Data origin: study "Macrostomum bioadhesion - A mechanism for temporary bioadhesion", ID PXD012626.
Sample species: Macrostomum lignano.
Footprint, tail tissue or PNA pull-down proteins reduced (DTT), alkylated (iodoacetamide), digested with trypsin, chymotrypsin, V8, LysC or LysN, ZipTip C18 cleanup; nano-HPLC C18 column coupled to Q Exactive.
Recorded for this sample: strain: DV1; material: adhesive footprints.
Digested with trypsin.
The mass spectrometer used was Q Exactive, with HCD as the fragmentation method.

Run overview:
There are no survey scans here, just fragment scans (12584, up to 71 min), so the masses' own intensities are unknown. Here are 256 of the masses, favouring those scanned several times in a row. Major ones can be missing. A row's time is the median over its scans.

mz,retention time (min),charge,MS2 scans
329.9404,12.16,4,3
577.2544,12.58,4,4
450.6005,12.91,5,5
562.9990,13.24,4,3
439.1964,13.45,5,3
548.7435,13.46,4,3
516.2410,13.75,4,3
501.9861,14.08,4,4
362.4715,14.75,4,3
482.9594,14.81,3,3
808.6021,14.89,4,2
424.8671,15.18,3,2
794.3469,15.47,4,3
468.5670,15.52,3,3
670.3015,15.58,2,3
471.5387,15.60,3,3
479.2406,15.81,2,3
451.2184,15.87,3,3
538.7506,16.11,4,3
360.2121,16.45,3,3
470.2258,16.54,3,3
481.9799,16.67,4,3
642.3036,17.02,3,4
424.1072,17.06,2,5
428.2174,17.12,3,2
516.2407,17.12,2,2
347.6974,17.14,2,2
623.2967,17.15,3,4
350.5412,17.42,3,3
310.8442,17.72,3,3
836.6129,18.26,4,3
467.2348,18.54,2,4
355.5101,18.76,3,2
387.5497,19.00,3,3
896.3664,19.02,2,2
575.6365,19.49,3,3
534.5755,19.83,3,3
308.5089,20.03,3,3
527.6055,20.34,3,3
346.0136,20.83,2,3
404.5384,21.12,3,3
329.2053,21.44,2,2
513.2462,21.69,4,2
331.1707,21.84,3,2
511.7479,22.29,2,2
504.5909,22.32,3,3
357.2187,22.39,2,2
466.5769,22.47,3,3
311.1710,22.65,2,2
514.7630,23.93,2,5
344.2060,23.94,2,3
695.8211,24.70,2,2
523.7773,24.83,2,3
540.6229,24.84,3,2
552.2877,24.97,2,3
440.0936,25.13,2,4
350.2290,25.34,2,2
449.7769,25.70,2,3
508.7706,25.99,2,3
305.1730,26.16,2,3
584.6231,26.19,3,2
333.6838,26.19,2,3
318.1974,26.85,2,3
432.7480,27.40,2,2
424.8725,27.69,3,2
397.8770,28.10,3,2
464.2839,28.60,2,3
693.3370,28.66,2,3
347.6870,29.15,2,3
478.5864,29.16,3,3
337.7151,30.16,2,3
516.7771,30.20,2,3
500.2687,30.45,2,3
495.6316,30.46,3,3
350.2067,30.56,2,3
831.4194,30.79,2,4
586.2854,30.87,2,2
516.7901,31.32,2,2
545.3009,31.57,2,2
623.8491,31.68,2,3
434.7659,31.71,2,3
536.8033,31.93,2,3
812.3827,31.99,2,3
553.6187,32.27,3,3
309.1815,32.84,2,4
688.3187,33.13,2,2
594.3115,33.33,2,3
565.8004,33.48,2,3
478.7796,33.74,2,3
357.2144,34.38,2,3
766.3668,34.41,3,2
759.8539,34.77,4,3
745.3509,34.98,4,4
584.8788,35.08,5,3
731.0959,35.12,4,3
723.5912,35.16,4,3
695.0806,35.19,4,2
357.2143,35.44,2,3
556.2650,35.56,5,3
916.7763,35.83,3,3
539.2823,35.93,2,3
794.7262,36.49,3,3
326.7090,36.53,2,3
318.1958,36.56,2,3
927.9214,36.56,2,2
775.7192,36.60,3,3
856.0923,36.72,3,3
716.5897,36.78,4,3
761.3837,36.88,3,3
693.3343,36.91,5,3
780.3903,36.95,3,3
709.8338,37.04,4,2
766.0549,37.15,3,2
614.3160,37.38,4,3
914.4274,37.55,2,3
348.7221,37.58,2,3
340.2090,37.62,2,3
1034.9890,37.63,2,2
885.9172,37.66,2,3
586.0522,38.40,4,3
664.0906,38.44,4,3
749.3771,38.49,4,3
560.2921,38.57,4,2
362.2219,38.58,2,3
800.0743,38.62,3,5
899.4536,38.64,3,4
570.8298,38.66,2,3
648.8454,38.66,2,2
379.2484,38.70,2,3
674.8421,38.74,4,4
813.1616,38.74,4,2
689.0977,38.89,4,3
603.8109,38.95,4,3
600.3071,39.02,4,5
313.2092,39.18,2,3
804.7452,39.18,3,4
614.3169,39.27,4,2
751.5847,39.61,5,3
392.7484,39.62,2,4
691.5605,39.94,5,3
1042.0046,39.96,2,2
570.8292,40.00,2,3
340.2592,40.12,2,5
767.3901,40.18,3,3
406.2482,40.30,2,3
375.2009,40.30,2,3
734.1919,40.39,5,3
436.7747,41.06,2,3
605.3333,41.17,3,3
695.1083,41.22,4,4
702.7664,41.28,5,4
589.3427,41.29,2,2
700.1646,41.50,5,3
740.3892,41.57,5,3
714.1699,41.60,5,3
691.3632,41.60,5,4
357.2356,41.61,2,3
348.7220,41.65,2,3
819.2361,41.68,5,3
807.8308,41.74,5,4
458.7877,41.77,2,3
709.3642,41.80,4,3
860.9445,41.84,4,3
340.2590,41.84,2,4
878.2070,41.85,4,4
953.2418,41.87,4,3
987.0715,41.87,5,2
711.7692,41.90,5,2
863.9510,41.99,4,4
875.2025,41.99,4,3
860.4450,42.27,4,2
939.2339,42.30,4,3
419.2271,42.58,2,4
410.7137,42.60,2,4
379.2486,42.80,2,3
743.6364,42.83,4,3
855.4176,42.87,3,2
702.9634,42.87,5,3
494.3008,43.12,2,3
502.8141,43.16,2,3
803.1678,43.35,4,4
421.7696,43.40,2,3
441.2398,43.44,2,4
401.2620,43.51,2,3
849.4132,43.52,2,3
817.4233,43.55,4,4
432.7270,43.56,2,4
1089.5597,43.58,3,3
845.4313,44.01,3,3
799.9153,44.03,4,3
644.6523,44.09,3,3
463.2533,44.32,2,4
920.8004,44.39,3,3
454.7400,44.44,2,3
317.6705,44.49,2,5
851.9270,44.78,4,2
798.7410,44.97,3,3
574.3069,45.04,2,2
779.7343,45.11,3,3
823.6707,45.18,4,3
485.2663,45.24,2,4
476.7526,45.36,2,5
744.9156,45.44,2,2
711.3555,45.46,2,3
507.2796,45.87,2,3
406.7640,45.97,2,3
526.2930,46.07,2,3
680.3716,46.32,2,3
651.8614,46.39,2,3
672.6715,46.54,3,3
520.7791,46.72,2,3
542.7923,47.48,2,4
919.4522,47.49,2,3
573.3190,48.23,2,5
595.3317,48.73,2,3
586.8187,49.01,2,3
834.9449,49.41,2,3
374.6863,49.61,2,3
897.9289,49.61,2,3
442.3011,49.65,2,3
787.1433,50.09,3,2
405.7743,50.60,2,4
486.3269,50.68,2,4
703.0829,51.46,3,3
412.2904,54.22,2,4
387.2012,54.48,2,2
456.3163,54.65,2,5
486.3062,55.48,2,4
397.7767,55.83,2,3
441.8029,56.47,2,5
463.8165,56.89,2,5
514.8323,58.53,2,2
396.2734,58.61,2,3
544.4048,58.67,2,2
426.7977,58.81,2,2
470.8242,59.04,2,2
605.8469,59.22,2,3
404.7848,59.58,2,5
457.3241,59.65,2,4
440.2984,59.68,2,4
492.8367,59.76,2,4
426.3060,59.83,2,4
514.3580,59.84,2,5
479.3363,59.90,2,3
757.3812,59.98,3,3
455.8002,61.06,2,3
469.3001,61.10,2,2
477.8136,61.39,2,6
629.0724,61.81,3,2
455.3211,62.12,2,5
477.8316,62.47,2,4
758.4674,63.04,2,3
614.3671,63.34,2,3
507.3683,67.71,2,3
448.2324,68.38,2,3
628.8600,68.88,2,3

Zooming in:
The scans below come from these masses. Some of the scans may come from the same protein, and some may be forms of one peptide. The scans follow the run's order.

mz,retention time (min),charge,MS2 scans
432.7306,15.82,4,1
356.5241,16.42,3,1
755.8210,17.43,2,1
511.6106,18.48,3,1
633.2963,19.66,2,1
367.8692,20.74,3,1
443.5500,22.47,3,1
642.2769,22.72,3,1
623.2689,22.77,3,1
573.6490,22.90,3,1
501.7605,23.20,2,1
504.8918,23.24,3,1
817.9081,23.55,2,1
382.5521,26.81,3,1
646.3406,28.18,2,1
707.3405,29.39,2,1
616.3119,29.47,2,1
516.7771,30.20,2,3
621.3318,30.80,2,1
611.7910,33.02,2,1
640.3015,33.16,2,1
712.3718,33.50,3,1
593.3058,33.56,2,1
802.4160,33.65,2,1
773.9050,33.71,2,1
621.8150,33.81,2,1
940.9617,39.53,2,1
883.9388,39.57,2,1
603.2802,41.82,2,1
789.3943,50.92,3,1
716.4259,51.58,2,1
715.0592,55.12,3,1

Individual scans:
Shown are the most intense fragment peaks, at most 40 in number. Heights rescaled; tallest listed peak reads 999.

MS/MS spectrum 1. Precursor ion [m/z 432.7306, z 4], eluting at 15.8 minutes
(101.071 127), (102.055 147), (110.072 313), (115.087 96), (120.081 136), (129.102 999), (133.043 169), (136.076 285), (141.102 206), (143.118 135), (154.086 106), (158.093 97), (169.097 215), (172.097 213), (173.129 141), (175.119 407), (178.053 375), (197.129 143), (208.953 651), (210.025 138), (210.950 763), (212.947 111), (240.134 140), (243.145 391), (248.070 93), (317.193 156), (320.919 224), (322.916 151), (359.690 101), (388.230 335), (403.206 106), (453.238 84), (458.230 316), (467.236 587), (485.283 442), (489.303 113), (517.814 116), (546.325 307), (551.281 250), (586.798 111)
Interpreted peaks:
101.071,a1
110.072,immonium H
158.093,y1-NH3
175.119,y1
240.134,int PAA
243.145,y5(2+)
317.193,y3
359.690,b7(2+)
388.230,y4
403.206,b8(2+)
458.230,b9-H2O(2+)
467.236,b9(2+)
485.283,y5
551.281,b11(2+)
586.798,b12(2+)
Best candidate: (cam)-ARPAGAHSQPAAAPAAAR
Conf.: 40%
Next best: ARPAGAH(cam)SQPAAAPAAAR, probability 30%
Protein: Microtubule-associated protein RP/EB family member 1 (BOX15_Mlig033627g2, A0A267GS60), if the peptide is right

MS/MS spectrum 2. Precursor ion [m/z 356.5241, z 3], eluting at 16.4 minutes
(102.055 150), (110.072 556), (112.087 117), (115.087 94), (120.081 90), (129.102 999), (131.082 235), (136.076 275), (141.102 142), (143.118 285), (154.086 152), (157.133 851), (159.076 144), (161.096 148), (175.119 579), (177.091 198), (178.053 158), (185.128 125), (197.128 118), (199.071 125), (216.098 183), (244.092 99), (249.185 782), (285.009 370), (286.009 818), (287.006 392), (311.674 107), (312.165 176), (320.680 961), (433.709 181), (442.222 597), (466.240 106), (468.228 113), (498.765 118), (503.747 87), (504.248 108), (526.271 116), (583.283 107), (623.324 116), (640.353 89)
Interpreted peaks:
102.055,immonium E
112.087,immonium R-NH3
157.133,a2
175.119,y1
185.128,b2
311.674,y5-H2O(2+)
312.165,y5-NH3(2+)
320.680,y5(2+)
433.709,y7-NH3(2+)
442.222,y7(2+)
466.240,int PPRD
498.765,y8(2+)
526.271,y4-NH3
623.324,y5-NH3
640.353,y5
Best candidate: ALNEPPRDR
Conf.: 99%
Next best: none in contention
Protein: GPN-loop GTPase 3 (A0A1I8I3L8)

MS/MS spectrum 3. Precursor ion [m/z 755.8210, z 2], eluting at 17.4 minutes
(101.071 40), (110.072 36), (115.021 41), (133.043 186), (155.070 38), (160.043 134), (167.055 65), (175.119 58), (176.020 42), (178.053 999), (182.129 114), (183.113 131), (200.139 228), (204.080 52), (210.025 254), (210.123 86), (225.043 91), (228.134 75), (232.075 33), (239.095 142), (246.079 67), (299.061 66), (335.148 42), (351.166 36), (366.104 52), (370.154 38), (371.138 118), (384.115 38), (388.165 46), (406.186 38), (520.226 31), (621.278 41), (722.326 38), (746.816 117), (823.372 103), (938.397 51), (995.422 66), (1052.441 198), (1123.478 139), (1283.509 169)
Interpreted peaks:
101.071,a1
133.043,immonium C(cam)
175.119,y1
200.139,a2
210.123,b2-H2O
228.134,b2
335.148,y2
370.154,b3-H2O
371.138,b3-NH3
388.165,b3
406.186,y3
520.226,y4
621.278,y5
722.326,y6
746.816,parent-H2O(2+)
823.372,y7
938.397,y8
995.422,y9
1052.441,y10
1123.478,y11
1283.509,y12
Best candidate: QVC(cam)AGGDTTTNAC(cam)R
Conf.: 99%
Next best: none in contention
Protein: a variant or close relative of Peptidase S1 domain-containing protein (A0A1I8GT16)

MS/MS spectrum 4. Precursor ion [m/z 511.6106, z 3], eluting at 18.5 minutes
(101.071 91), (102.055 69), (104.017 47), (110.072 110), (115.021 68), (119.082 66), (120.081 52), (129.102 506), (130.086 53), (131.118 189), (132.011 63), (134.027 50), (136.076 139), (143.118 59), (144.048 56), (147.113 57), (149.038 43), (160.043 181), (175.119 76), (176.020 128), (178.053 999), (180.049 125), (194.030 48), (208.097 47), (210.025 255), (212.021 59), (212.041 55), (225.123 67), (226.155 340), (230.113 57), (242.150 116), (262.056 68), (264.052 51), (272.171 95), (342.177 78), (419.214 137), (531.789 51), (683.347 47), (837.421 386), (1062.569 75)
Interpreted peaks:
101.071,immonium Q
102.055,immonium E
175.119,y1
225.123,b2-NH3
242.150,b2
272.171,y2
342.177,y6(2+)
419.214,y8(2+)
531.789,y10(2+)
683.347,y6
837.421,y8
1062.569,y10
Best candidate: LQTQPKPGPGEQPR
Conf.: 90%
Next best: none in contention
Protein: Mitochondrial carnitine/acylcarnitine carrier protein (BOX15_Mlig016588g1, A0A267H7M5)

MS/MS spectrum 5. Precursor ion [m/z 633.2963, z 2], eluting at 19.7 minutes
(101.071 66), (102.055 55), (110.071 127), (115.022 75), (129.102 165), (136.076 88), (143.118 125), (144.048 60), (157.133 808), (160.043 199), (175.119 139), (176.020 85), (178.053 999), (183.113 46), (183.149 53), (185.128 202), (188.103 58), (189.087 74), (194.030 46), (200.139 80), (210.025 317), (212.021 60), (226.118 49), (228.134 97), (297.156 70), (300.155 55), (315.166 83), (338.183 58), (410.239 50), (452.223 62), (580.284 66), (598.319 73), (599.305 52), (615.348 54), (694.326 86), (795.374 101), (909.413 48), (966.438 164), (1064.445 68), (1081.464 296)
Interpreted peaks:
101.071,immonium Q
136.076,immonium Y
157.133,a2
175.119,y1
185.128,b2
300.155,b3
338.183,y2
452.223,y3
580.284,y4
694.326,y5
795.374,y6
909.413,y7
966.438,y8
1064.445,y9-NH3
1081.464,y9
Best candidate: AIDGNTNQNYR
Conf.: 99%
Next best: none in contention
Protein: Fucolectin tachylectin-4 pentraxin-1 domain-containing protein (BOX15_Mlig033295g1, A0A267GBW5)

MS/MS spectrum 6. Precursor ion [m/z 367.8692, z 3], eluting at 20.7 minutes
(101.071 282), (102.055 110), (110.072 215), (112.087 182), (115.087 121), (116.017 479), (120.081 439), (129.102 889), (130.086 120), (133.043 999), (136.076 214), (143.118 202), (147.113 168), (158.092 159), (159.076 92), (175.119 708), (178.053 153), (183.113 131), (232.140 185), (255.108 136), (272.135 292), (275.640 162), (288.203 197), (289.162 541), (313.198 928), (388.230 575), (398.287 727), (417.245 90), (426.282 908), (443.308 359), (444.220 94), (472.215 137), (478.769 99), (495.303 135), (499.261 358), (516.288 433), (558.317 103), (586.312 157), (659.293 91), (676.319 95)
Interpreted peaks:
101.071,immonium Q
112.087,immonium R-NH3
120.081,b2-NH3(2+)
133.043,immonium C(cam)
158.092,y1-NH3
175.119,y1
272.135,y2-NH3
289.162,y2
313.198,b3
388.230,y3
398.287,a4
426.282,b4
499.261,y4-NH3
516.288,y4
558.317,a5
586.312,b5
659.293,y5-NH3
676.319,y5
Best candidate: RVGLC(cam)QVNR
Conf.: 99%
Next best: none in contention
Protein: Vitellogenin domain-containing protein (A0A1I8JCU4)

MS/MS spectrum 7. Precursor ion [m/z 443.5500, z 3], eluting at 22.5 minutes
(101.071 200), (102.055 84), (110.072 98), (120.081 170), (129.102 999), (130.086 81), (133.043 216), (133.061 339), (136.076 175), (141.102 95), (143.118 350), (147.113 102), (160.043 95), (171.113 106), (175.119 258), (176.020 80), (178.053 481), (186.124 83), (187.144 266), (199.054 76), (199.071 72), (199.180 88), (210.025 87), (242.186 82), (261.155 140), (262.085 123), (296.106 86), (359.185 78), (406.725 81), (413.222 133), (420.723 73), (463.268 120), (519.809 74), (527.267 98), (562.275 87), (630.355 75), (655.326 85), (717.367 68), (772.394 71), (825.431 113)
Interpreted peaks:
101.071,immonium Q
102.055,immonium E
110.072,immonium H
133.043,a1
175.119,y1
262.085,a2
413.222,y3
527.267,y4
655.326,y5
825.431,y7
Best candidate: C(cam)ETLGLQNHTR
Conf.: 98%
Next best: none in contention
Protein: Uncharacterized protein (BOX15_Mlig026982g1, A0A267FSM9)

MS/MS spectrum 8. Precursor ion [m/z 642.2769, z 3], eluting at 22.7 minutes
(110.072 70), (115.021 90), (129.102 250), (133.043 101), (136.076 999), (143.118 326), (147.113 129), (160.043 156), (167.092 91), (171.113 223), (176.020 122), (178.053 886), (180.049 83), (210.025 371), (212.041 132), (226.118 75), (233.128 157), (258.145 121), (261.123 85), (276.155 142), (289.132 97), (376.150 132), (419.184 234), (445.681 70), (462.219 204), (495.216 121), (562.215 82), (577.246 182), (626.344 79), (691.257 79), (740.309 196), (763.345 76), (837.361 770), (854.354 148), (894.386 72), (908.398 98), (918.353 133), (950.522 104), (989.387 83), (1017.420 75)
Interpreted peaks:
110.072,immonium H
129.102,y1-H2O
133.043,immonium C(cam)
136.076,immonium Y
143.118,a2
147.113,y1
171.113,b2
233.128,int PY-CO
258.145,y2-H2O
261.123,int PY
276.155,y2
376.150,int PYD
419.184,y7(2+)
462.219,y4
562.215,int PYDGE
577.246,y5
691.257,int PYDGEE
740.309,y6
837.361,y7
854.354,b8
908.398,y8
1017.420,b9
Best candidate: VAAGH(cam)NSC(cam)YAPYDGEEK
Conf.: 65%
Next best: none in contention
Protein: Uncharacterized protein (BOX15_Mlig020479g1, A0A267ETW0), if the peptide is right

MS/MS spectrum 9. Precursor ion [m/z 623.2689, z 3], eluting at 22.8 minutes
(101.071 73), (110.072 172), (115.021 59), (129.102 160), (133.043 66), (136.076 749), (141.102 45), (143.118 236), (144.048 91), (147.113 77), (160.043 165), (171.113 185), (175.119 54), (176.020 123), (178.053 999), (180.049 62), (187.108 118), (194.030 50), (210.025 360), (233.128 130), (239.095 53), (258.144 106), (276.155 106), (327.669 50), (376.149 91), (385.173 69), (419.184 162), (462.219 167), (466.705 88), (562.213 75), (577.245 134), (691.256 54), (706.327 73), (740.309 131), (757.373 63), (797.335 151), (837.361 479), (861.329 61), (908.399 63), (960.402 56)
Interpreted peaks:
110.072,immonium H
129.102,y1-H2O
133.043,immonium C(cam)
136.076,immonium Y
143.118,a2
147.113,y1
171.113,b2
258.144,y2-H2O
276.155,y2
376.149,int PYD
419.184,y7(2+)
462.219,y4
562.213,int PYDGE
577.245,y5
691.256,int PYDGEE
740.309,y6
797.335,b8
837.361,y7
908.399,y8
960.402,b9
Best candidate: VAAGHNSC(cam)YAPYDGEEK
Conf.: 99%
Next best: none in contention
Protein: Uncharacterized protein (BOX15_Mlig020479g1, A0A267ETW0)

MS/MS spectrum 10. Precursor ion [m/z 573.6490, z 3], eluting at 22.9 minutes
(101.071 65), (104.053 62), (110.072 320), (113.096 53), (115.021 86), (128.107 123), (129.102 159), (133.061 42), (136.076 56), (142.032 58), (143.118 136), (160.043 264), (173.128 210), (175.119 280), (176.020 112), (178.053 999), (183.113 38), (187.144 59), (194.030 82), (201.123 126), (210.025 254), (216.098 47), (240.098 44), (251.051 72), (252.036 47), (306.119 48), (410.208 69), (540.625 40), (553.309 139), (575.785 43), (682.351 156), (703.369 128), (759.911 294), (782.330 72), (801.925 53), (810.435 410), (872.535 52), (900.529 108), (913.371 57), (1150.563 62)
Interpreted peaks:
110.072,immonium H
136.076,immonium Y
173.128,a2
175.119,y1
183.113,b2-H2O
201.123,b2
410.208,y6(2+)
540.625,y13(3+)
553.309,y4
575.785,y9(2+)
682.351,y5
703.369,y11(2+)
759.911,y12(2+)
801.925,y13-NH3(2+)
810.435,y13(2+)
872.535,a8
900.529,b8
1150.563,y9
Best candidate: VTIVRPYAHESYKR
Conf.: 99%
Next best: none in contention
Protein: Vitellogenin domain-containing protein (A0A1I8JCU4)

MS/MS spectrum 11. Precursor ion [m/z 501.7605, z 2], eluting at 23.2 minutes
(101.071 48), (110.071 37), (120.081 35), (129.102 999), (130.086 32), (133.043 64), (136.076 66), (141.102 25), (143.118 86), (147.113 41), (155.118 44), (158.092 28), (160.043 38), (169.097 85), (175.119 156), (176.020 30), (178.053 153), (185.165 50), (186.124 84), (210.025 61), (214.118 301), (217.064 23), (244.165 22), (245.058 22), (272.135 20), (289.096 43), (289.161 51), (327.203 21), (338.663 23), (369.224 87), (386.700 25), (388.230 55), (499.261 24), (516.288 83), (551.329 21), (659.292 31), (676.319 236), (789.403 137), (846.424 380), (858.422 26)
Relative to scan 6, this peptide measures about 99.08 Da lighter. Shared peaks include scan 6's y1, y2, y3, y4 and y5. Moved by the same mass: that scan's b3 to 214.118 (b2 here), b4 to 327.203 (b3 here).
Interpreted peaks:
101.071,immonium Q
129.102,a1
133.043,immonium C(cam)
158.092,y1-NH3
175.119,y1
186.124,a2
214.118,b2
272.135,y2-NH3
289.096,int C(cam)Q
289.161,y2
327.203,b3
338.663,y5(2+)
388.230,y3
499.261,y4-NH3
516.288,y4
659.292,y5-NH3
676.319,y5
789.403,y6
846.424,y7
Best candidate: (cam)-VGLC(cam)QVNR
Conf.: 85%
Next best: none in contention
Protein: Vitellogenin domain-containing protein (A0A1I8JCU4)

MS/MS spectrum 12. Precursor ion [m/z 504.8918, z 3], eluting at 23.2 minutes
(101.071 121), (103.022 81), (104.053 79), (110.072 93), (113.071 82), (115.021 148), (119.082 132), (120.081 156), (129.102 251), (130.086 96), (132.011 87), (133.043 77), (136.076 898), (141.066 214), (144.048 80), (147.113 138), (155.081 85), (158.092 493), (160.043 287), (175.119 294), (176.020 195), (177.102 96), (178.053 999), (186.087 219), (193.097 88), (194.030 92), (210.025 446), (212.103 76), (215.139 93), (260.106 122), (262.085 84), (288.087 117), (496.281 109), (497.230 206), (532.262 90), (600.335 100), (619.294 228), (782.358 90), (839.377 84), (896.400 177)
Interpreted peaks:
110.072,immonium H
136.076,immonium Y
158.092,a2
175.119,y1
186.087,b2
212.103,int GGP
497.230,y9(2+)
532.262,y4
619.294,y5
782.358,y6
839.377,y7
896.400,y8
Best candidate: NAYGGGPGGYSGYHR
Conf.: 99%
Next best: none in contention
Protein: Sm domain-containing protein (BOX15_Mlig003684g1, A0A267EZA0)

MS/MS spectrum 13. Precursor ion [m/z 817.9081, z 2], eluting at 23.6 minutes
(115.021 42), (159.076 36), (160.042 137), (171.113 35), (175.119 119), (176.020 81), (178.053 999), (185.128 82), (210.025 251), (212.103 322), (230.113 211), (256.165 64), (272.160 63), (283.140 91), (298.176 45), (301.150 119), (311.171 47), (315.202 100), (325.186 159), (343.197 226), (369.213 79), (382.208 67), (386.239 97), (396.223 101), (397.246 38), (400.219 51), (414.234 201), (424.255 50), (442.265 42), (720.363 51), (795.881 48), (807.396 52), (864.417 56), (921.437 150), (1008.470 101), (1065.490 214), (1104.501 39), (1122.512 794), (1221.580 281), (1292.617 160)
Interpreted peaks:
159.076,b2
171.113,int AV
175.119,y1
185.128,int AL
212.103,b3-H2O
230.113,b3
256.165,int ALA
272.160,int SAL
301.150,int VGGS
315.202,a4
325.186,b4-H2O
343.197,b4
386.239,a5
396.223,b5-H2O
414.234,b5
720.363,y8
807.396,y9
864.417,y10
921.437,y11
1008.470,y12
1065.490,y13
1104.501,y14-H2O
1122.512,y14
1221.580,y15
1292.617,y16
Best candidate: ASALAVGGSGGSGGGSSTVR
Conf.: 99%
Next best: none in contention
Protein: Sm domain-containing protein (BOX15_Mlig003684g1, A0A267EZA0)

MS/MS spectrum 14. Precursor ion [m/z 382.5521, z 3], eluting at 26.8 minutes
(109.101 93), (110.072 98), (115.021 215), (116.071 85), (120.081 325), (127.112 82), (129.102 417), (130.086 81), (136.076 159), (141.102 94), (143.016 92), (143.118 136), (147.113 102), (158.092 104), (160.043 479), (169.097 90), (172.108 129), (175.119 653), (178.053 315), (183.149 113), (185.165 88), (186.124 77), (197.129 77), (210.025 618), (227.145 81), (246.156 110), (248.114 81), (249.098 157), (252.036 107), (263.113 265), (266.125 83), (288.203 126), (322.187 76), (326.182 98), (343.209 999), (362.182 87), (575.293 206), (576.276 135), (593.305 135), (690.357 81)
Interpreted peaks:
110.072,immonium H
141.102,int PA-CO
158.092,y1-NH3
169.097,int PA
172.108,y3(2+)
175.119,y1
246.156,y2
248.114,b2-H2O
249.098,b2-NH3
266.125,b2
326.182,y3-NH3
343.209,y3
362.182,b3-NH3
575.293,b5-H2O
576.276,b5-NH3
593.305,b5
690.357,b6
Best candidate: QHLVDPIPAR
Conf.: 99%
Next best: none in contention
Protein: Sm domain-containing protein (BOX15_Mlig003684g1, A0A267EZA0)

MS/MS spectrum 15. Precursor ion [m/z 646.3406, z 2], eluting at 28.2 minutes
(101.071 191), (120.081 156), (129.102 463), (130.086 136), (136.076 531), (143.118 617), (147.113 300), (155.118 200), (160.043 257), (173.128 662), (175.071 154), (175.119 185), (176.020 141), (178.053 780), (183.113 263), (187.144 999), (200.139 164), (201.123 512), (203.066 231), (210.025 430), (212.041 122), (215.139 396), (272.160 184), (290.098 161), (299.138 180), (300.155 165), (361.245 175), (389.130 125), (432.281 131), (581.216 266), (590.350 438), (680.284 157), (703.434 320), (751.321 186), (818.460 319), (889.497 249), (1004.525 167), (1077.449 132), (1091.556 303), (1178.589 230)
Interpreted peaks:
129.102,y1-H2O
130.086,y1-NH3
147.113,y1
173.128,a2
183.113,b2-H2O
201.123,b2
272.160,int LGT
290.098,int SSD
300.155,int ADL
361.245,y3
389.130,int SDAD
432.281,y4
590.350,y6
703.434,y7
818.460,y8
889.497,y9
1004.525,y10
1091.556,y11
1178.589,y12
Best candidate: LSSDADLGTATIK
Conf.: 99%
Next best: none in contention
Protein: Peptidase S1 domain-containing protein (A0A1I8GT16)

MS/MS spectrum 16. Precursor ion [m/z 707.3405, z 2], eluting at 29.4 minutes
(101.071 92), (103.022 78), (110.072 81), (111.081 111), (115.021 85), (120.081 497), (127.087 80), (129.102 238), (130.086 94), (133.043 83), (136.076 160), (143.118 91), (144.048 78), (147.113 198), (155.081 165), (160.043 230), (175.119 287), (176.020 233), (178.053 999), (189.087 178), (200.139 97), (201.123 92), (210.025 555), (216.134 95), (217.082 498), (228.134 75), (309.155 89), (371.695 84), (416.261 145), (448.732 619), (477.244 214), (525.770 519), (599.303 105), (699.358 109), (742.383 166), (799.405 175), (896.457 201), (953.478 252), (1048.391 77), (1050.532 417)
Interpreted peaks:
101.071,immonium Q
120.081,immonium F
127.087,int PG-CO
155.081,int PG
175.119,y1
189.087,a2
217.082,b2
309.155,int PGPG
371.695,y6(2+)
416.261,y3
448.732,y8(2+)
477.244,y9(2+)
525.770,y10(2+)
599.303,y11(2+)
742.383,y6
799.405,y7
896.457,y8
953.478,y9
1050.532,y10
Best candidate: SEFPGPGPNDQIR
Conf.: 99%
Next best: none in contention
Protein: REJ domain-containing protein (A0A1I8FYT4)

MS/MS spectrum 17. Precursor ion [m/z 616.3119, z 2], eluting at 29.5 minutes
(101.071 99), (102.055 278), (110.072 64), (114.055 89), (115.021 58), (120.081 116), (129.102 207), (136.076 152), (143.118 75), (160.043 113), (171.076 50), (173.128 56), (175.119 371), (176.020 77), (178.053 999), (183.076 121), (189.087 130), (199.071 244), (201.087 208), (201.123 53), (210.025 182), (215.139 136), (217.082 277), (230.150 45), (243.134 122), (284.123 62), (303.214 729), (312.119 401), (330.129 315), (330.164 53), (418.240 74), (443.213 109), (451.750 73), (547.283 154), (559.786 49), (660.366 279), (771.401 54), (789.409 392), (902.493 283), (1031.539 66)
Interpreted peaks:
102.055,immonium E
114.055,b1
175.119,y1
183.076,b2-H2O
189.087,int SE-CO
199.071,int SE-H2O
201.087,b2
215.139,int EL-CO
217.082,int SE
243.134,int EL
303.214,y2
312.119,b3-H2O
330.129,b3
330.164,int SEL
418.240,y3
443.213,b4
451.750,y7(2+)
547.283,y4
559.786,y9(2+)
660.366,y5
771.401,y6-H2O
789.409,y6
902.493,y7
1031.539,y8
Best candidate: (ac)-ASELEIEDKR
Conf.: 99%
Next best: none in contention
Protein: AAA+ ATPase domain-containing protein (BOX15_Mlig011101g2, A0A267EKG0)

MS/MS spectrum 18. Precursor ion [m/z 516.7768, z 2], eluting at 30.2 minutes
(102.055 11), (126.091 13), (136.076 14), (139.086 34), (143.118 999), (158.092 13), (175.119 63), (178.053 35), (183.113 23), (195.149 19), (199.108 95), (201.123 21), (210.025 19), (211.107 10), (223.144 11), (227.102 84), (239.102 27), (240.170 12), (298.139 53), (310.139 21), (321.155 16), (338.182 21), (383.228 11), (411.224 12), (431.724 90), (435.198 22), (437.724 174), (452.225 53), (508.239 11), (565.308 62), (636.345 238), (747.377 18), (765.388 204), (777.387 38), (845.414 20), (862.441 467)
Interpreted peaks:
102.055,immonium E
136.076,immonium Y
143.118,a1
158.092,y1-NH3
175.119,y1
199.108,int PE-CO
227.102,int PE
240.170,a2
298.139,int PEA
321.155,y2-NH3
338.182,y2
411.224,int PEAL
431.724,y7(2+)
435.198,y3-NH3
452.225,y3
565.308,y4
636.345,y5
747.377,y6-H2O
765.388,y6
845.414,y7-NH3
862.441,y7
Best candidate: (cam)-LPEALNYR
Conf.: 90%
Next best: none in contention
Protein: Vitellogenin domain-containing protein (A0A1I8JCU4)

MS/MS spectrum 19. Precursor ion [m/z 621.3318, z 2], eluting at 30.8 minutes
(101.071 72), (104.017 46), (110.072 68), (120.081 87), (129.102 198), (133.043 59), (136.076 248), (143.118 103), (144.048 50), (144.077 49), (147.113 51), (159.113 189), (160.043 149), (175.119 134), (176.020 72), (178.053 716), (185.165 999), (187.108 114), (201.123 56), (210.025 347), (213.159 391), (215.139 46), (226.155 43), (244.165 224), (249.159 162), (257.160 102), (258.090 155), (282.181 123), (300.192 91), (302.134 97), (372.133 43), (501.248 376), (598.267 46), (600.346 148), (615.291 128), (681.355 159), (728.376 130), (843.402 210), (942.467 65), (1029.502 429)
Interpreted peaks:
129.102,y1-H2O
133.043,immonium C(cam)
147.113,y1
159.113,int VS-CO
185.165,a2
187.108,int VS
213.159,b2
226.155,y2-H2O
244.165,y2
258.090,int PC(cam)
282.181,b3-H2O
300.192,b3
302.134,int SVD
372.133,int NPC(cam)
501.248,y4
598.267,y5-NH3
615.291,y5
728.376,y6
843.402,y7
942.467,y8
1029.502,y9
Best candidate: IVSVDINPC(cam)PK
Conf.: 99%
Next best: none in contention
Protein: MD-2-related lipid-recognition domain-containing protein (BOX15_Mlig024849g3, A0A267FV31)

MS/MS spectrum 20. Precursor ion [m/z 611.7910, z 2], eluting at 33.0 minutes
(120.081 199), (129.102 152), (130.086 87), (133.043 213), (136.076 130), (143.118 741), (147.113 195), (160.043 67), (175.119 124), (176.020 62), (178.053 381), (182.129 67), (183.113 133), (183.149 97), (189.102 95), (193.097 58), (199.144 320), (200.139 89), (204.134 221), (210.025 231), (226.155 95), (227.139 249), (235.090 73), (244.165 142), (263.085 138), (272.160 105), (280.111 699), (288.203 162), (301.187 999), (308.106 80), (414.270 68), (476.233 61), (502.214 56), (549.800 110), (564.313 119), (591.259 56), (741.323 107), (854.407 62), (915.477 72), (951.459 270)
Interpreted peaks:
120.081,immonium F
129.102,y1-H2O
130.086,y1-NH3
133.043,a1
147.113,y1
204.134,y2
280.111,a2
301.187,y3
308.106,b2
414.270,y4
915.477,y9
Best candidate: C(cam)FSDGELLPGK
Conf.: 99%
Next best: none in contention
Protein: Uncharacterized protein (BOX15_Mlig020479g1, A0A267ETW0)

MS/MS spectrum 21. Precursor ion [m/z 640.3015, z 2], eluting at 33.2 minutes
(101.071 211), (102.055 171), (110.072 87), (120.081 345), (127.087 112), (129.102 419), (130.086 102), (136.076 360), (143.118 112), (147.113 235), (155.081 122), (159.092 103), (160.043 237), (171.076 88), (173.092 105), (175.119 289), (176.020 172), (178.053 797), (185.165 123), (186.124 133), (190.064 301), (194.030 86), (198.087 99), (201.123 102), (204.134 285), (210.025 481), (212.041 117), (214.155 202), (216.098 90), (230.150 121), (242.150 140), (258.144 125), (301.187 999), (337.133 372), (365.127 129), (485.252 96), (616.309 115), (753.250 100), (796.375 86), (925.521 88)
Compared with scan 20, the neutral mass is about 57.02 Da heavier. The peaks in common include scan 20's y1, y2 and y3. Shifted by that mass: that scan's b2 to 365.127.
Interpreted peaks:
102.055,immonium E
120.081,immonium F
129.102,y1-H2O
130.086,y1-NH3
147.113,y1
186.124,y2-H2O
190.064,a1
204.134,y2
301.187,y3
337.133,a2
365.127,b2
753.250,b6
Best candidate: (cam)-C(cam)FSDGELLPGK
Conf.: 75%
Next best: none in contention
Protein: Uncharacterized protein (BOX15_Mlig020479g1, A0A267ETW0), if the peptide is right

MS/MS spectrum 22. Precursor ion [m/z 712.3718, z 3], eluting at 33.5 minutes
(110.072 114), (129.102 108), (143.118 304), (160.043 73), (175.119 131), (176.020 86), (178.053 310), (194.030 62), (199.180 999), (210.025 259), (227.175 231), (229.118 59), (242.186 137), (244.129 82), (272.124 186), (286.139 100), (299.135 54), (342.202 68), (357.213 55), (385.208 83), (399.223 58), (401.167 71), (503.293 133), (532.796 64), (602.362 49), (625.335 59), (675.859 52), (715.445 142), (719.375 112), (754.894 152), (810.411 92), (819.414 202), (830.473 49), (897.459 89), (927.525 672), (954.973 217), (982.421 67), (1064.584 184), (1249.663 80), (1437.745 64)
Interpreted peaks:
110.072,immonium H
175.119,y1
199.180,a2
227.175,b2
229.118,int ID
272.124,int DGV
286.139,int IDG
342.202,b3
385.208,int IDGV
399.223,b4
401.167,int DGVE
503.293,y4
532.796,y9(2+)
602.362,y5
625.335,y11(2+)
675.859,y12(2+)
715.445,y6
719.375,y13(2+)
754.894,y14(2+)
810.411,y15-H2O(2+)
819.414,y15(2+)
830.473,y7
897.459,y17(2+)
927.525,y8
954.973,y18(2+)
1064.584,y9
1249.663,y11
1437.745,y13
Best candidate: IIDGVEASTGQHPDLVSLQR
Conf.: 99%
Next best: none in contention
Protein: Peptidase S1 domain-containing protein (A0A1I8GT16)

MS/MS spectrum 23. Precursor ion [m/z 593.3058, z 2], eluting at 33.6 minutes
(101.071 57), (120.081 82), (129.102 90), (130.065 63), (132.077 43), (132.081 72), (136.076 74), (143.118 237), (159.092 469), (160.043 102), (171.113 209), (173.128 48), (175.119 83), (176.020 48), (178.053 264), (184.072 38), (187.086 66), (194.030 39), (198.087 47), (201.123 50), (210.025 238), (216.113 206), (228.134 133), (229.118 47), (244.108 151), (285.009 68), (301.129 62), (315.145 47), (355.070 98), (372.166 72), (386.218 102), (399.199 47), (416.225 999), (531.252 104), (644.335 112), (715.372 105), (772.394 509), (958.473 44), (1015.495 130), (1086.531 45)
Interpreted peaks:
143.118,a2
159.092,immonium W
171.113,b2
175.119,y1
201.123,int ID-CO
216.113,int GW-CO
228.134,b3
229.118,int ID
244.108,int GW
301.129,int GWG
315.145,int AGW
372.166,int AGWG
399.199,y4-NH3
416.225,y4
531.252,y5
644.335,y6
715.372,y7
772.394,y8
958.473,y9
1015.495,y10
1086.531,y11
Best candidate: VAGWGAIDPSGR
Conf.: 99%
Next best: none in contention
Protein: Peptidase S1 domain-containing protein (A0A1I8GT16)

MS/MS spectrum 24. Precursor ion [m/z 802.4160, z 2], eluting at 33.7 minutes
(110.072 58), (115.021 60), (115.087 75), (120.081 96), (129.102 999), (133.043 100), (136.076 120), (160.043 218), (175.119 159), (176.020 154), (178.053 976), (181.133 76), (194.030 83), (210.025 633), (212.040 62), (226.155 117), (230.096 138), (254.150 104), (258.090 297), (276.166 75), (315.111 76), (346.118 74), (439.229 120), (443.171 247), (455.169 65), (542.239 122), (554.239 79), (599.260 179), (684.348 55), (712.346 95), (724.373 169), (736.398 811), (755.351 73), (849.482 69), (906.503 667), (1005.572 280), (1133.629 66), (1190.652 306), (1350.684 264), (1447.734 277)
Interpreted peaks:
129.102,a1
133.043,immonium C(cam)
136.076,immonium Y
175.119,y1
226.155,a2
230.096,int PC(cam)-CO
254.150,b2
258.090,int PC(cam)
276.166,y2
315.111,int PC(cam)G
346.118,int C(cam)GQ
439.229,y3
443.171,int PC(cam)GQ
542.239,int PC(cam)GQV
599.260,b5
724.373,y13(2+)
736.398,y6
755.351,b7
849.482,y7
906.503,y8
1005.572,y9
1133.629,y10
1190.652,y11
1350.684,y12
1447.734,y13
Best candidate: (cam)-VPC(cam)GQVGIPTVYTR
Conf.: 85%
Next best: none in contention
Protein: Peptidase S1 domain-containing protein (A0A1I8GT16)

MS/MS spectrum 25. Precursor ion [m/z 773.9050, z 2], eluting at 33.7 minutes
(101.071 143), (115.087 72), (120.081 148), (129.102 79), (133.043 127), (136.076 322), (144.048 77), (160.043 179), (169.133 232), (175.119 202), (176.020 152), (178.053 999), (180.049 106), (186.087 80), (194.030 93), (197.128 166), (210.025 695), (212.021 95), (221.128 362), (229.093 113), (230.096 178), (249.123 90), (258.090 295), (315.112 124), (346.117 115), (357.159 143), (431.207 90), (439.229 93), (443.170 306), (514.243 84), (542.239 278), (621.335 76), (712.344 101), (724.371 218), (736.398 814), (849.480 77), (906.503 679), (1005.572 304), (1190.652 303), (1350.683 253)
Relative to scan 24, this peptide measures about 57.02 Da lighter. Shared peaks include scan 24's y3, y6, y7, y8, y9, y11, y12 and y13(2+). Shifted by that mass: scan 24's b2 to 197.128, b5 to 542.239.
Interpreted peaks:
101.071,immonium Q
133.043,immonium C(cam)
136.076,immonium Y
169.133,a2
175.119,y1
186.087,int GQ
197.128,b2
230.096,int PC(cam)-CO
258.090,int PC(cam)
315.112,int PC(cam)G
346.117,int C(cam)GQ
357.159,b3
439.229,y3
443.170,int PC(cam)GQ
514.243,a5
542.239,b5
621.335,y5-H2O
724.371,y13(2+)
736.398,y6
849.480,y7
906.503,y8
1005.572,y9
1190.652,y11
1350.683,y12
Best candidate: VPC(cam)GQVGIPTVYTR
Conf.: 99%
Next best: none in contention
Protein: Peptidase S1 domain-containing protein (A0A1I8GT16)

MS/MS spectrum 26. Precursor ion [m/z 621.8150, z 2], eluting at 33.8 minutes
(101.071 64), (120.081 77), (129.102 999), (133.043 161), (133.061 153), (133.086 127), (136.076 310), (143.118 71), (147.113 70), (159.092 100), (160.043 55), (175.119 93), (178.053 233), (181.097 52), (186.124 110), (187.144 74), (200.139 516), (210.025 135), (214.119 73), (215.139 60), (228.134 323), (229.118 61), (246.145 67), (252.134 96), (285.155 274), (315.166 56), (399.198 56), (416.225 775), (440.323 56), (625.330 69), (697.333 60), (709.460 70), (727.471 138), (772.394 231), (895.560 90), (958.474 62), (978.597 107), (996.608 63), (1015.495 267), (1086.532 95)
Against scan 23, the neutral mass is about 57.02 Da heavier. Shared peaks include that scan's y1, y4, y8, y9, y10 and y11. Shifted by that mass: that scan's b2 to 228.134, b3 to 285.155.
Interpreted peaks:
129.102,a1
159.092,immonium W
175.119,y1
200.139,a2
228.134,b2
229.118,int ID
285.155,b3
399.198,y4-NH3
416.225,y4
772.394,y8
958.474,y9
1015.495,y10
1086.532,y11
Best candidate: (cam)-VAGWGAIDPSGR
Conf.: 85%
Next best: none in contention
Protein: Peptidase S1 domain-containing protein (A0A1I8GT16)

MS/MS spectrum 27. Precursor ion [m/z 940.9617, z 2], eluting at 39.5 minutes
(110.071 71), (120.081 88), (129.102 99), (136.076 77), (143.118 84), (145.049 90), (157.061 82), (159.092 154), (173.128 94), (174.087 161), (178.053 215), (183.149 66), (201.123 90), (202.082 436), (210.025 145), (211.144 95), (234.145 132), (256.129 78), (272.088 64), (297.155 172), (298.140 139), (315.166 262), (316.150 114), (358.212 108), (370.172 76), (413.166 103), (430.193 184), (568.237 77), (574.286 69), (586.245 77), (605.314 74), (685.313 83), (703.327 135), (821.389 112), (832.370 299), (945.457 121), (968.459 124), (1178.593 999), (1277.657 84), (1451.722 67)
Interpreted peaks:
120.081,immonium F
129.102,y1-H2O
173.128,int SL-CO
174.087,a2
183.149,int PI-CO
201.123,int SL
202.082,b2
211.144,int PI
234.145,y2
297.155,b3-H2O
298.140,b3-NH3
315.166,b3
316.150,int SLD
358.212,int PIF
413.166,b4-NH3
430.193,b4
574.286,int PIFSE
586.245,b6-H2O
605.314,y5
685.313,b7-H2O
703.327,b7
821.389,y7
968.459,y8
1178.593,y10
1277.657,y11
1451.722,y13
Best candidate: NSLDSSVPIFSEEEISK
Conf.: 99%
Next best: none in contention
Protein: Vitellogenin domain-containing protein (A0A1I8JCU4)

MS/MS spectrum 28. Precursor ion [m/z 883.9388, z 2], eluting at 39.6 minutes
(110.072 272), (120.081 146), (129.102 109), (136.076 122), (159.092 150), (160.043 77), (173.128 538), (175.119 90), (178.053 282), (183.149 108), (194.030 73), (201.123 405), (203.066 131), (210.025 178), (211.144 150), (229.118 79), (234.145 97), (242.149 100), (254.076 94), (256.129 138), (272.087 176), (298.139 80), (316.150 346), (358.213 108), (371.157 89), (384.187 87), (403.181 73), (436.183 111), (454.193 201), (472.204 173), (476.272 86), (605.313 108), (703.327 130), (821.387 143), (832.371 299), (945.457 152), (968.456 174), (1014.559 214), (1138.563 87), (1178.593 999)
Relative to scan 27, the neutral mass is about 114.05 Da lighter. Shared peaks include scan 27's y2, y5, y7, y8 and y10. Moved by the same mass: that scan's b3 to 201.123 (b2 here), b4 to 316.150 (b3 here).
Interpreted peaks:
120.081,immonium F
129.102,y1-H2O
173.128,a2
183.149,int PI-CO
201.123,b2
203.066,int DS
211.144,int PI
229.118,int LD
234.145,y2
298.139,b3-H2O
316.150,b3
358.213,int PIF
403.181,b4
472.204,b5-H2O
476.272,y4
605.313,y5
703.327,int PIFSEE
821.387,y7
968.456,y8
1178.593,y10
Best candidate: SLDSSVPIFSEEEISK
Conf.: 99%
Next best: none in contention
Protein: Vitellogenin domain-containing protein (A0A1I8JCU4)

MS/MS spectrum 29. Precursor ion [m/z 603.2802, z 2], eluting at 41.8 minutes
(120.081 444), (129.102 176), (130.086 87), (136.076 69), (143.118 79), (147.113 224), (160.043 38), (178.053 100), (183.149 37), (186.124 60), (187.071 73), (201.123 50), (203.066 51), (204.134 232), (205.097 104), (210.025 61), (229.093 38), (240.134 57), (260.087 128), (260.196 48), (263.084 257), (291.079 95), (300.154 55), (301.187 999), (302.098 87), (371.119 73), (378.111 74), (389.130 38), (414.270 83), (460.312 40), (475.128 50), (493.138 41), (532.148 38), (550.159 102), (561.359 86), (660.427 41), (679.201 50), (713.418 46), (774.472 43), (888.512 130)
Compared with scan 20, this peptide measures about 17.02 Da lighter. Recurring here: that scan's y1, y2, y3 and y4. Shifted by that mass: scan 20's b2 to 291.079.
Interpreted peaks:
120.081,immonium F
129.102,y1-H2O
130.086,y1-NH3
147.113,y1
186.124,y2-H2O
187.071,int GE
203.066,int SD
204.134,y2
260.087,int SDG
263.084,a2
291.079,b2
300.154,int GEL
301.187,y3
302.098,int DGE
378.111,b3
389.130,int SDGE
414.270,y4
475.128,b4-H2O
493.138,b4
532.148,b5-H2O
550.159,b5
679.201,b6
713.418,y7
Best candidate: C(pyrocam)FSDGELLPGK
Conf.: 75%
Next best: none in contention
Protein: Uncharacterized protein (BOX15_Mlig020479g1, A0A267ETW0), if the peptide is right

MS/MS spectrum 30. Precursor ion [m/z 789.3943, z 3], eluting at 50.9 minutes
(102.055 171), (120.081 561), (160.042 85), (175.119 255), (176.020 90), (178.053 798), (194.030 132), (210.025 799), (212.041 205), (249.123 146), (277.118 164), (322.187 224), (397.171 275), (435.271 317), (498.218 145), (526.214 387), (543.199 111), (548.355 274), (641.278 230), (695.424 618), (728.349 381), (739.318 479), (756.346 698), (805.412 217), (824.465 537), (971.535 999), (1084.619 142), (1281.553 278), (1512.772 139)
Interpreted peaks:
102.055,immonium E
120.081,immonium F
175.119,y1
249.123,int FE-CO
277.118,int FE
322.187,y2
397.171,int PPSD
435.271,y3
526.214,int PPSDE
543.199,b4-NH3
548.355,y4
641.278,b11(2+)
695.424,y5
728.349,a6
739.318,b6-NH3
756.346,b6
805.412,y13(2+)
824.465,y6
971.535,y7
1084.619,y8
1281.553,b11
1512.772,y12
Best candidate: QC(cam)DRPVPPSDEIFEFIIFR isolated at M+1
Conf.: 99%
Next best: none in contention
Protein: Sm domain-containing protein (BOX15_Mlig003684g1, A0A267EZA0)

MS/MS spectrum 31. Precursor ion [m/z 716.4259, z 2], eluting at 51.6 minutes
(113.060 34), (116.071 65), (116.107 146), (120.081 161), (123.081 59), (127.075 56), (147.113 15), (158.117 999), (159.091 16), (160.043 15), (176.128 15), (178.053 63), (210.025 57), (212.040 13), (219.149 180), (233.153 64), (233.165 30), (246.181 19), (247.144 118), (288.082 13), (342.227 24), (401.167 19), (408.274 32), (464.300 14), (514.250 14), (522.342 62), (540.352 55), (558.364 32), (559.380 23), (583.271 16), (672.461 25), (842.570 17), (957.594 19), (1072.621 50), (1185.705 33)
Interpreted peaks:
120.081,immonium F
147.113,y1
219.149,a2
246.181,y2
247.144,b2
288.082,int DDG
401.167,int IDDG
559.380,y5
672.461,y6
842.570,y8
957.594,y9
1072.621,y10
1185.705,y11
Best candidate: VFIDDGLISLLVK
Conf.: 99%
Next best: none in contention
Protein: a variant or close relative of Pyruvate kinase (BOX15_Mlig009984g1, A0A267F274)

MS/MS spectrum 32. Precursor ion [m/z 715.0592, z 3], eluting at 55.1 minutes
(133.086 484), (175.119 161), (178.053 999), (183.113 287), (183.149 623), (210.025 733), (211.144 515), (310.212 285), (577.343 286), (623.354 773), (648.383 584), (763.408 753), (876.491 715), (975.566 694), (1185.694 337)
Interpreted peaks:
175.119,y1
183.149,int PI-CO
211.144,int PI
310.212,int PIV
577.343,y5
648.383,y6
763.408,y7
876.491,y8
975.566,y9
1185.694,y11
Best candidate: QVGGDVAELSPIVLDAFAALR isolated at M+2
Conf.: 90%
Next best: none in contention
Protein: C-CAP/cofactor C-like domain-containing protein (BOX15_Mlig009264g1, A0A267GS73)

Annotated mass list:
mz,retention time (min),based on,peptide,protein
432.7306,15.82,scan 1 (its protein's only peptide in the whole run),(cam)-ARPAGAHSQPAAAPAAAR (only a guess),"Microtubule-associated protein RP/EB family member 1 (A0A267GS60), if the peptide is right (rests on one peptide)"
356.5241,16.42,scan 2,ALNEPPRDR,GPN-loop GTPase 3 (A0A1I8I3L8)
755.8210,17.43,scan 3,QVC(cam)AGGDTTTNAC(cam)R,a variant or close relative of Peptidase S1 domain-containing protein (A0A1I8GT16)
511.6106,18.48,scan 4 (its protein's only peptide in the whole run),LQTQPKPGPGEQPR,Mitochondrial carnitine/acylcarnitine carrier protein (A0A267H7M5) (rests on one peptide)
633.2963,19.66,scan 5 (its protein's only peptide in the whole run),AIDGNTNQNYR,Fucolectin tachylectin-4 pentraxin-1 domain-containing protein (A0A267GBW5) (rests on one peptide)
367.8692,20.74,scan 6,RVGLC(cam)QVNR,Vitellogenin domain-containing protein (A0A1I8JCU4)
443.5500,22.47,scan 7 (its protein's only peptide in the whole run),C(cam)ETLGLQNHTR,Uncharacterized protein (A0A267FSM9) (rests on one peptide)
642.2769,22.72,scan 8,VAAGH(cam)NSC(cam)YAPYDGEEK (uncertain),"Uncharacterized protein (A0A267ETW0), if the peptide is right"
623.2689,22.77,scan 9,VAAGHNSC(cam)YAPYDGEEK,Uncharacterized protein (A0A267ETW0)
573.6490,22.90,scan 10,VTIVRPYAHESYKR,Vitellogenin domain-containing protein (A0A1I8JCU4)
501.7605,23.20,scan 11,(cam)-VGLC(cam)QVNR,Vitellogenin domain-containing protein (A0A1I8JCU4)
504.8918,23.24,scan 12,NAYGGGPGGYSGYHR,Sm domain-containing protein (A0A267EZA0)
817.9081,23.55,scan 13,ASALAVGGSGGSGGGSSTVR,Sm domain-containing protein (A0A267EZA0)
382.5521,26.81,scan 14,QHLVDPIPAR,Sm domain-containing protein (A0A267EZA0)
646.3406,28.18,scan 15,LSSDADLGTATIK,Peptidase S1 domain-containing protein (A0A1I8GT16)
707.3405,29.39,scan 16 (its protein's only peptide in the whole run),SEFPGPGPNDQIR,REJ domain-containing protein (A0A1I8FYT4) (rests on one peptide)
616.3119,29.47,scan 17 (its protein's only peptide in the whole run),(ac)-ASELEIEDKR,AAA+ ATPase domain-containing protein (A0A267EKG0) (rests on one peptide)
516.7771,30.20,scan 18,(cam)-LPEALNYR,Vitellogenin domain-containing protein (A0A1I8JCU4)
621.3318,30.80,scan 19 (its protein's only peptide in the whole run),IVSVDINPC(cam)PK,MD-2-related lipid-recognition domain-containing protein (A0A267FV31) (rests on one peptide)
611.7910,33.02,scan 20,C(cam)FSDGELLPGK,Uncharacterized protein (A0A267ETW0)
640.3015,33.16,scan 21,(cam)-C(cam)FSDGELLPGK (uncertain),"Uncharacterized protein (A0A267ETW0), if the peptide is right"
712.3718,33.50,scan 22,IIDGVEASTGQHPDLVSLQR,Peptidase S1 domain-containing protein (A0A1I8GT16)
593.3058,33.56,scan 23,VAGWGAIDPSGR,Peptidase S1 domain-containing protein (A0A1I8GT16)
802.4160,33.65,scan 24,(cam)-VPC(cam)GQVGIPTVYTR,Peptidase S1 domain-containing protein (A0A1I8GT16)
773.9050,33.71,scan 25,VPC(cam)GQVGIPTVYTR,Peptidase S1 domain-containing protein (A0A1I8GT16)
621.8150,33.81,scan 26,(cam)-VAGWGAIDPSGR,Peptidase S1 domain-containing protein (A0A1I8GT16)
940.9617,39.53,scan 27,NSLDSSVPIFSEEEISK,Vitellogenin domain-containing protein (A0A1I8JCU4)
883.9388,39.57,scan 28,SLDSSVPIFSEEEISK,Vitellogenin domain-containing protein (A0A1I8JCU4)
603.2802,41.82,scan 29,C(pyrocam)FSDGELLPGK (uncertain),"Uncharacterized protein (A0A267ETW0), if the peptide is right"
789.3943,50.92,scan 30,QC(cam)DRPVPPSDEIFEFIIFR isolated at M+1,Sm domain-containing protein (A0A267EZA0)
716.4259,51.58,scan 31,VFIDDGLISLLVK,a variant or close relative of Pyruvate kinase (A0A267F274)
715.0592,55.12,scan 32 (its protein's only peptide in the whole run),QVGGDVAELSPIVLDAFAALR isolated at M+2,C-CAP/cofactor C-like domain-containing protein (A0A267GS73) (rests on one peptide)

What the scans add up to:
- Scans 3, 15, 22, 23, 24, 25 and 26: 5 peptides of Peptidase S1 domain-containing protein (A0A1I8GT16) or of its close relatives.
- Scans 6, 10, 11, 18, 27 and 28: 6 peptides of Vitellogenin domain-containing protein (A0A1I8JCU4). These scans cover residues 2001-2030 and 2046-2062 of its 2081 residues.
- Scans 9 and 20: 2 peptides of Uncharacterized protein (BOX15_Mlig020479g1, A0A267ETW0). These scans cover residues 42-69 of its 164 residues. Scans 8, 21 and 29 may belong here too.
- Scans 12, 13, 14 and 30: 4 peptides of Sm domain-containing protein (BOX15_Mlig003684g1, A0A267EZA0). These scans cover residues 52-70, 139-158, 291-305 and 406-415 of its 577 residues.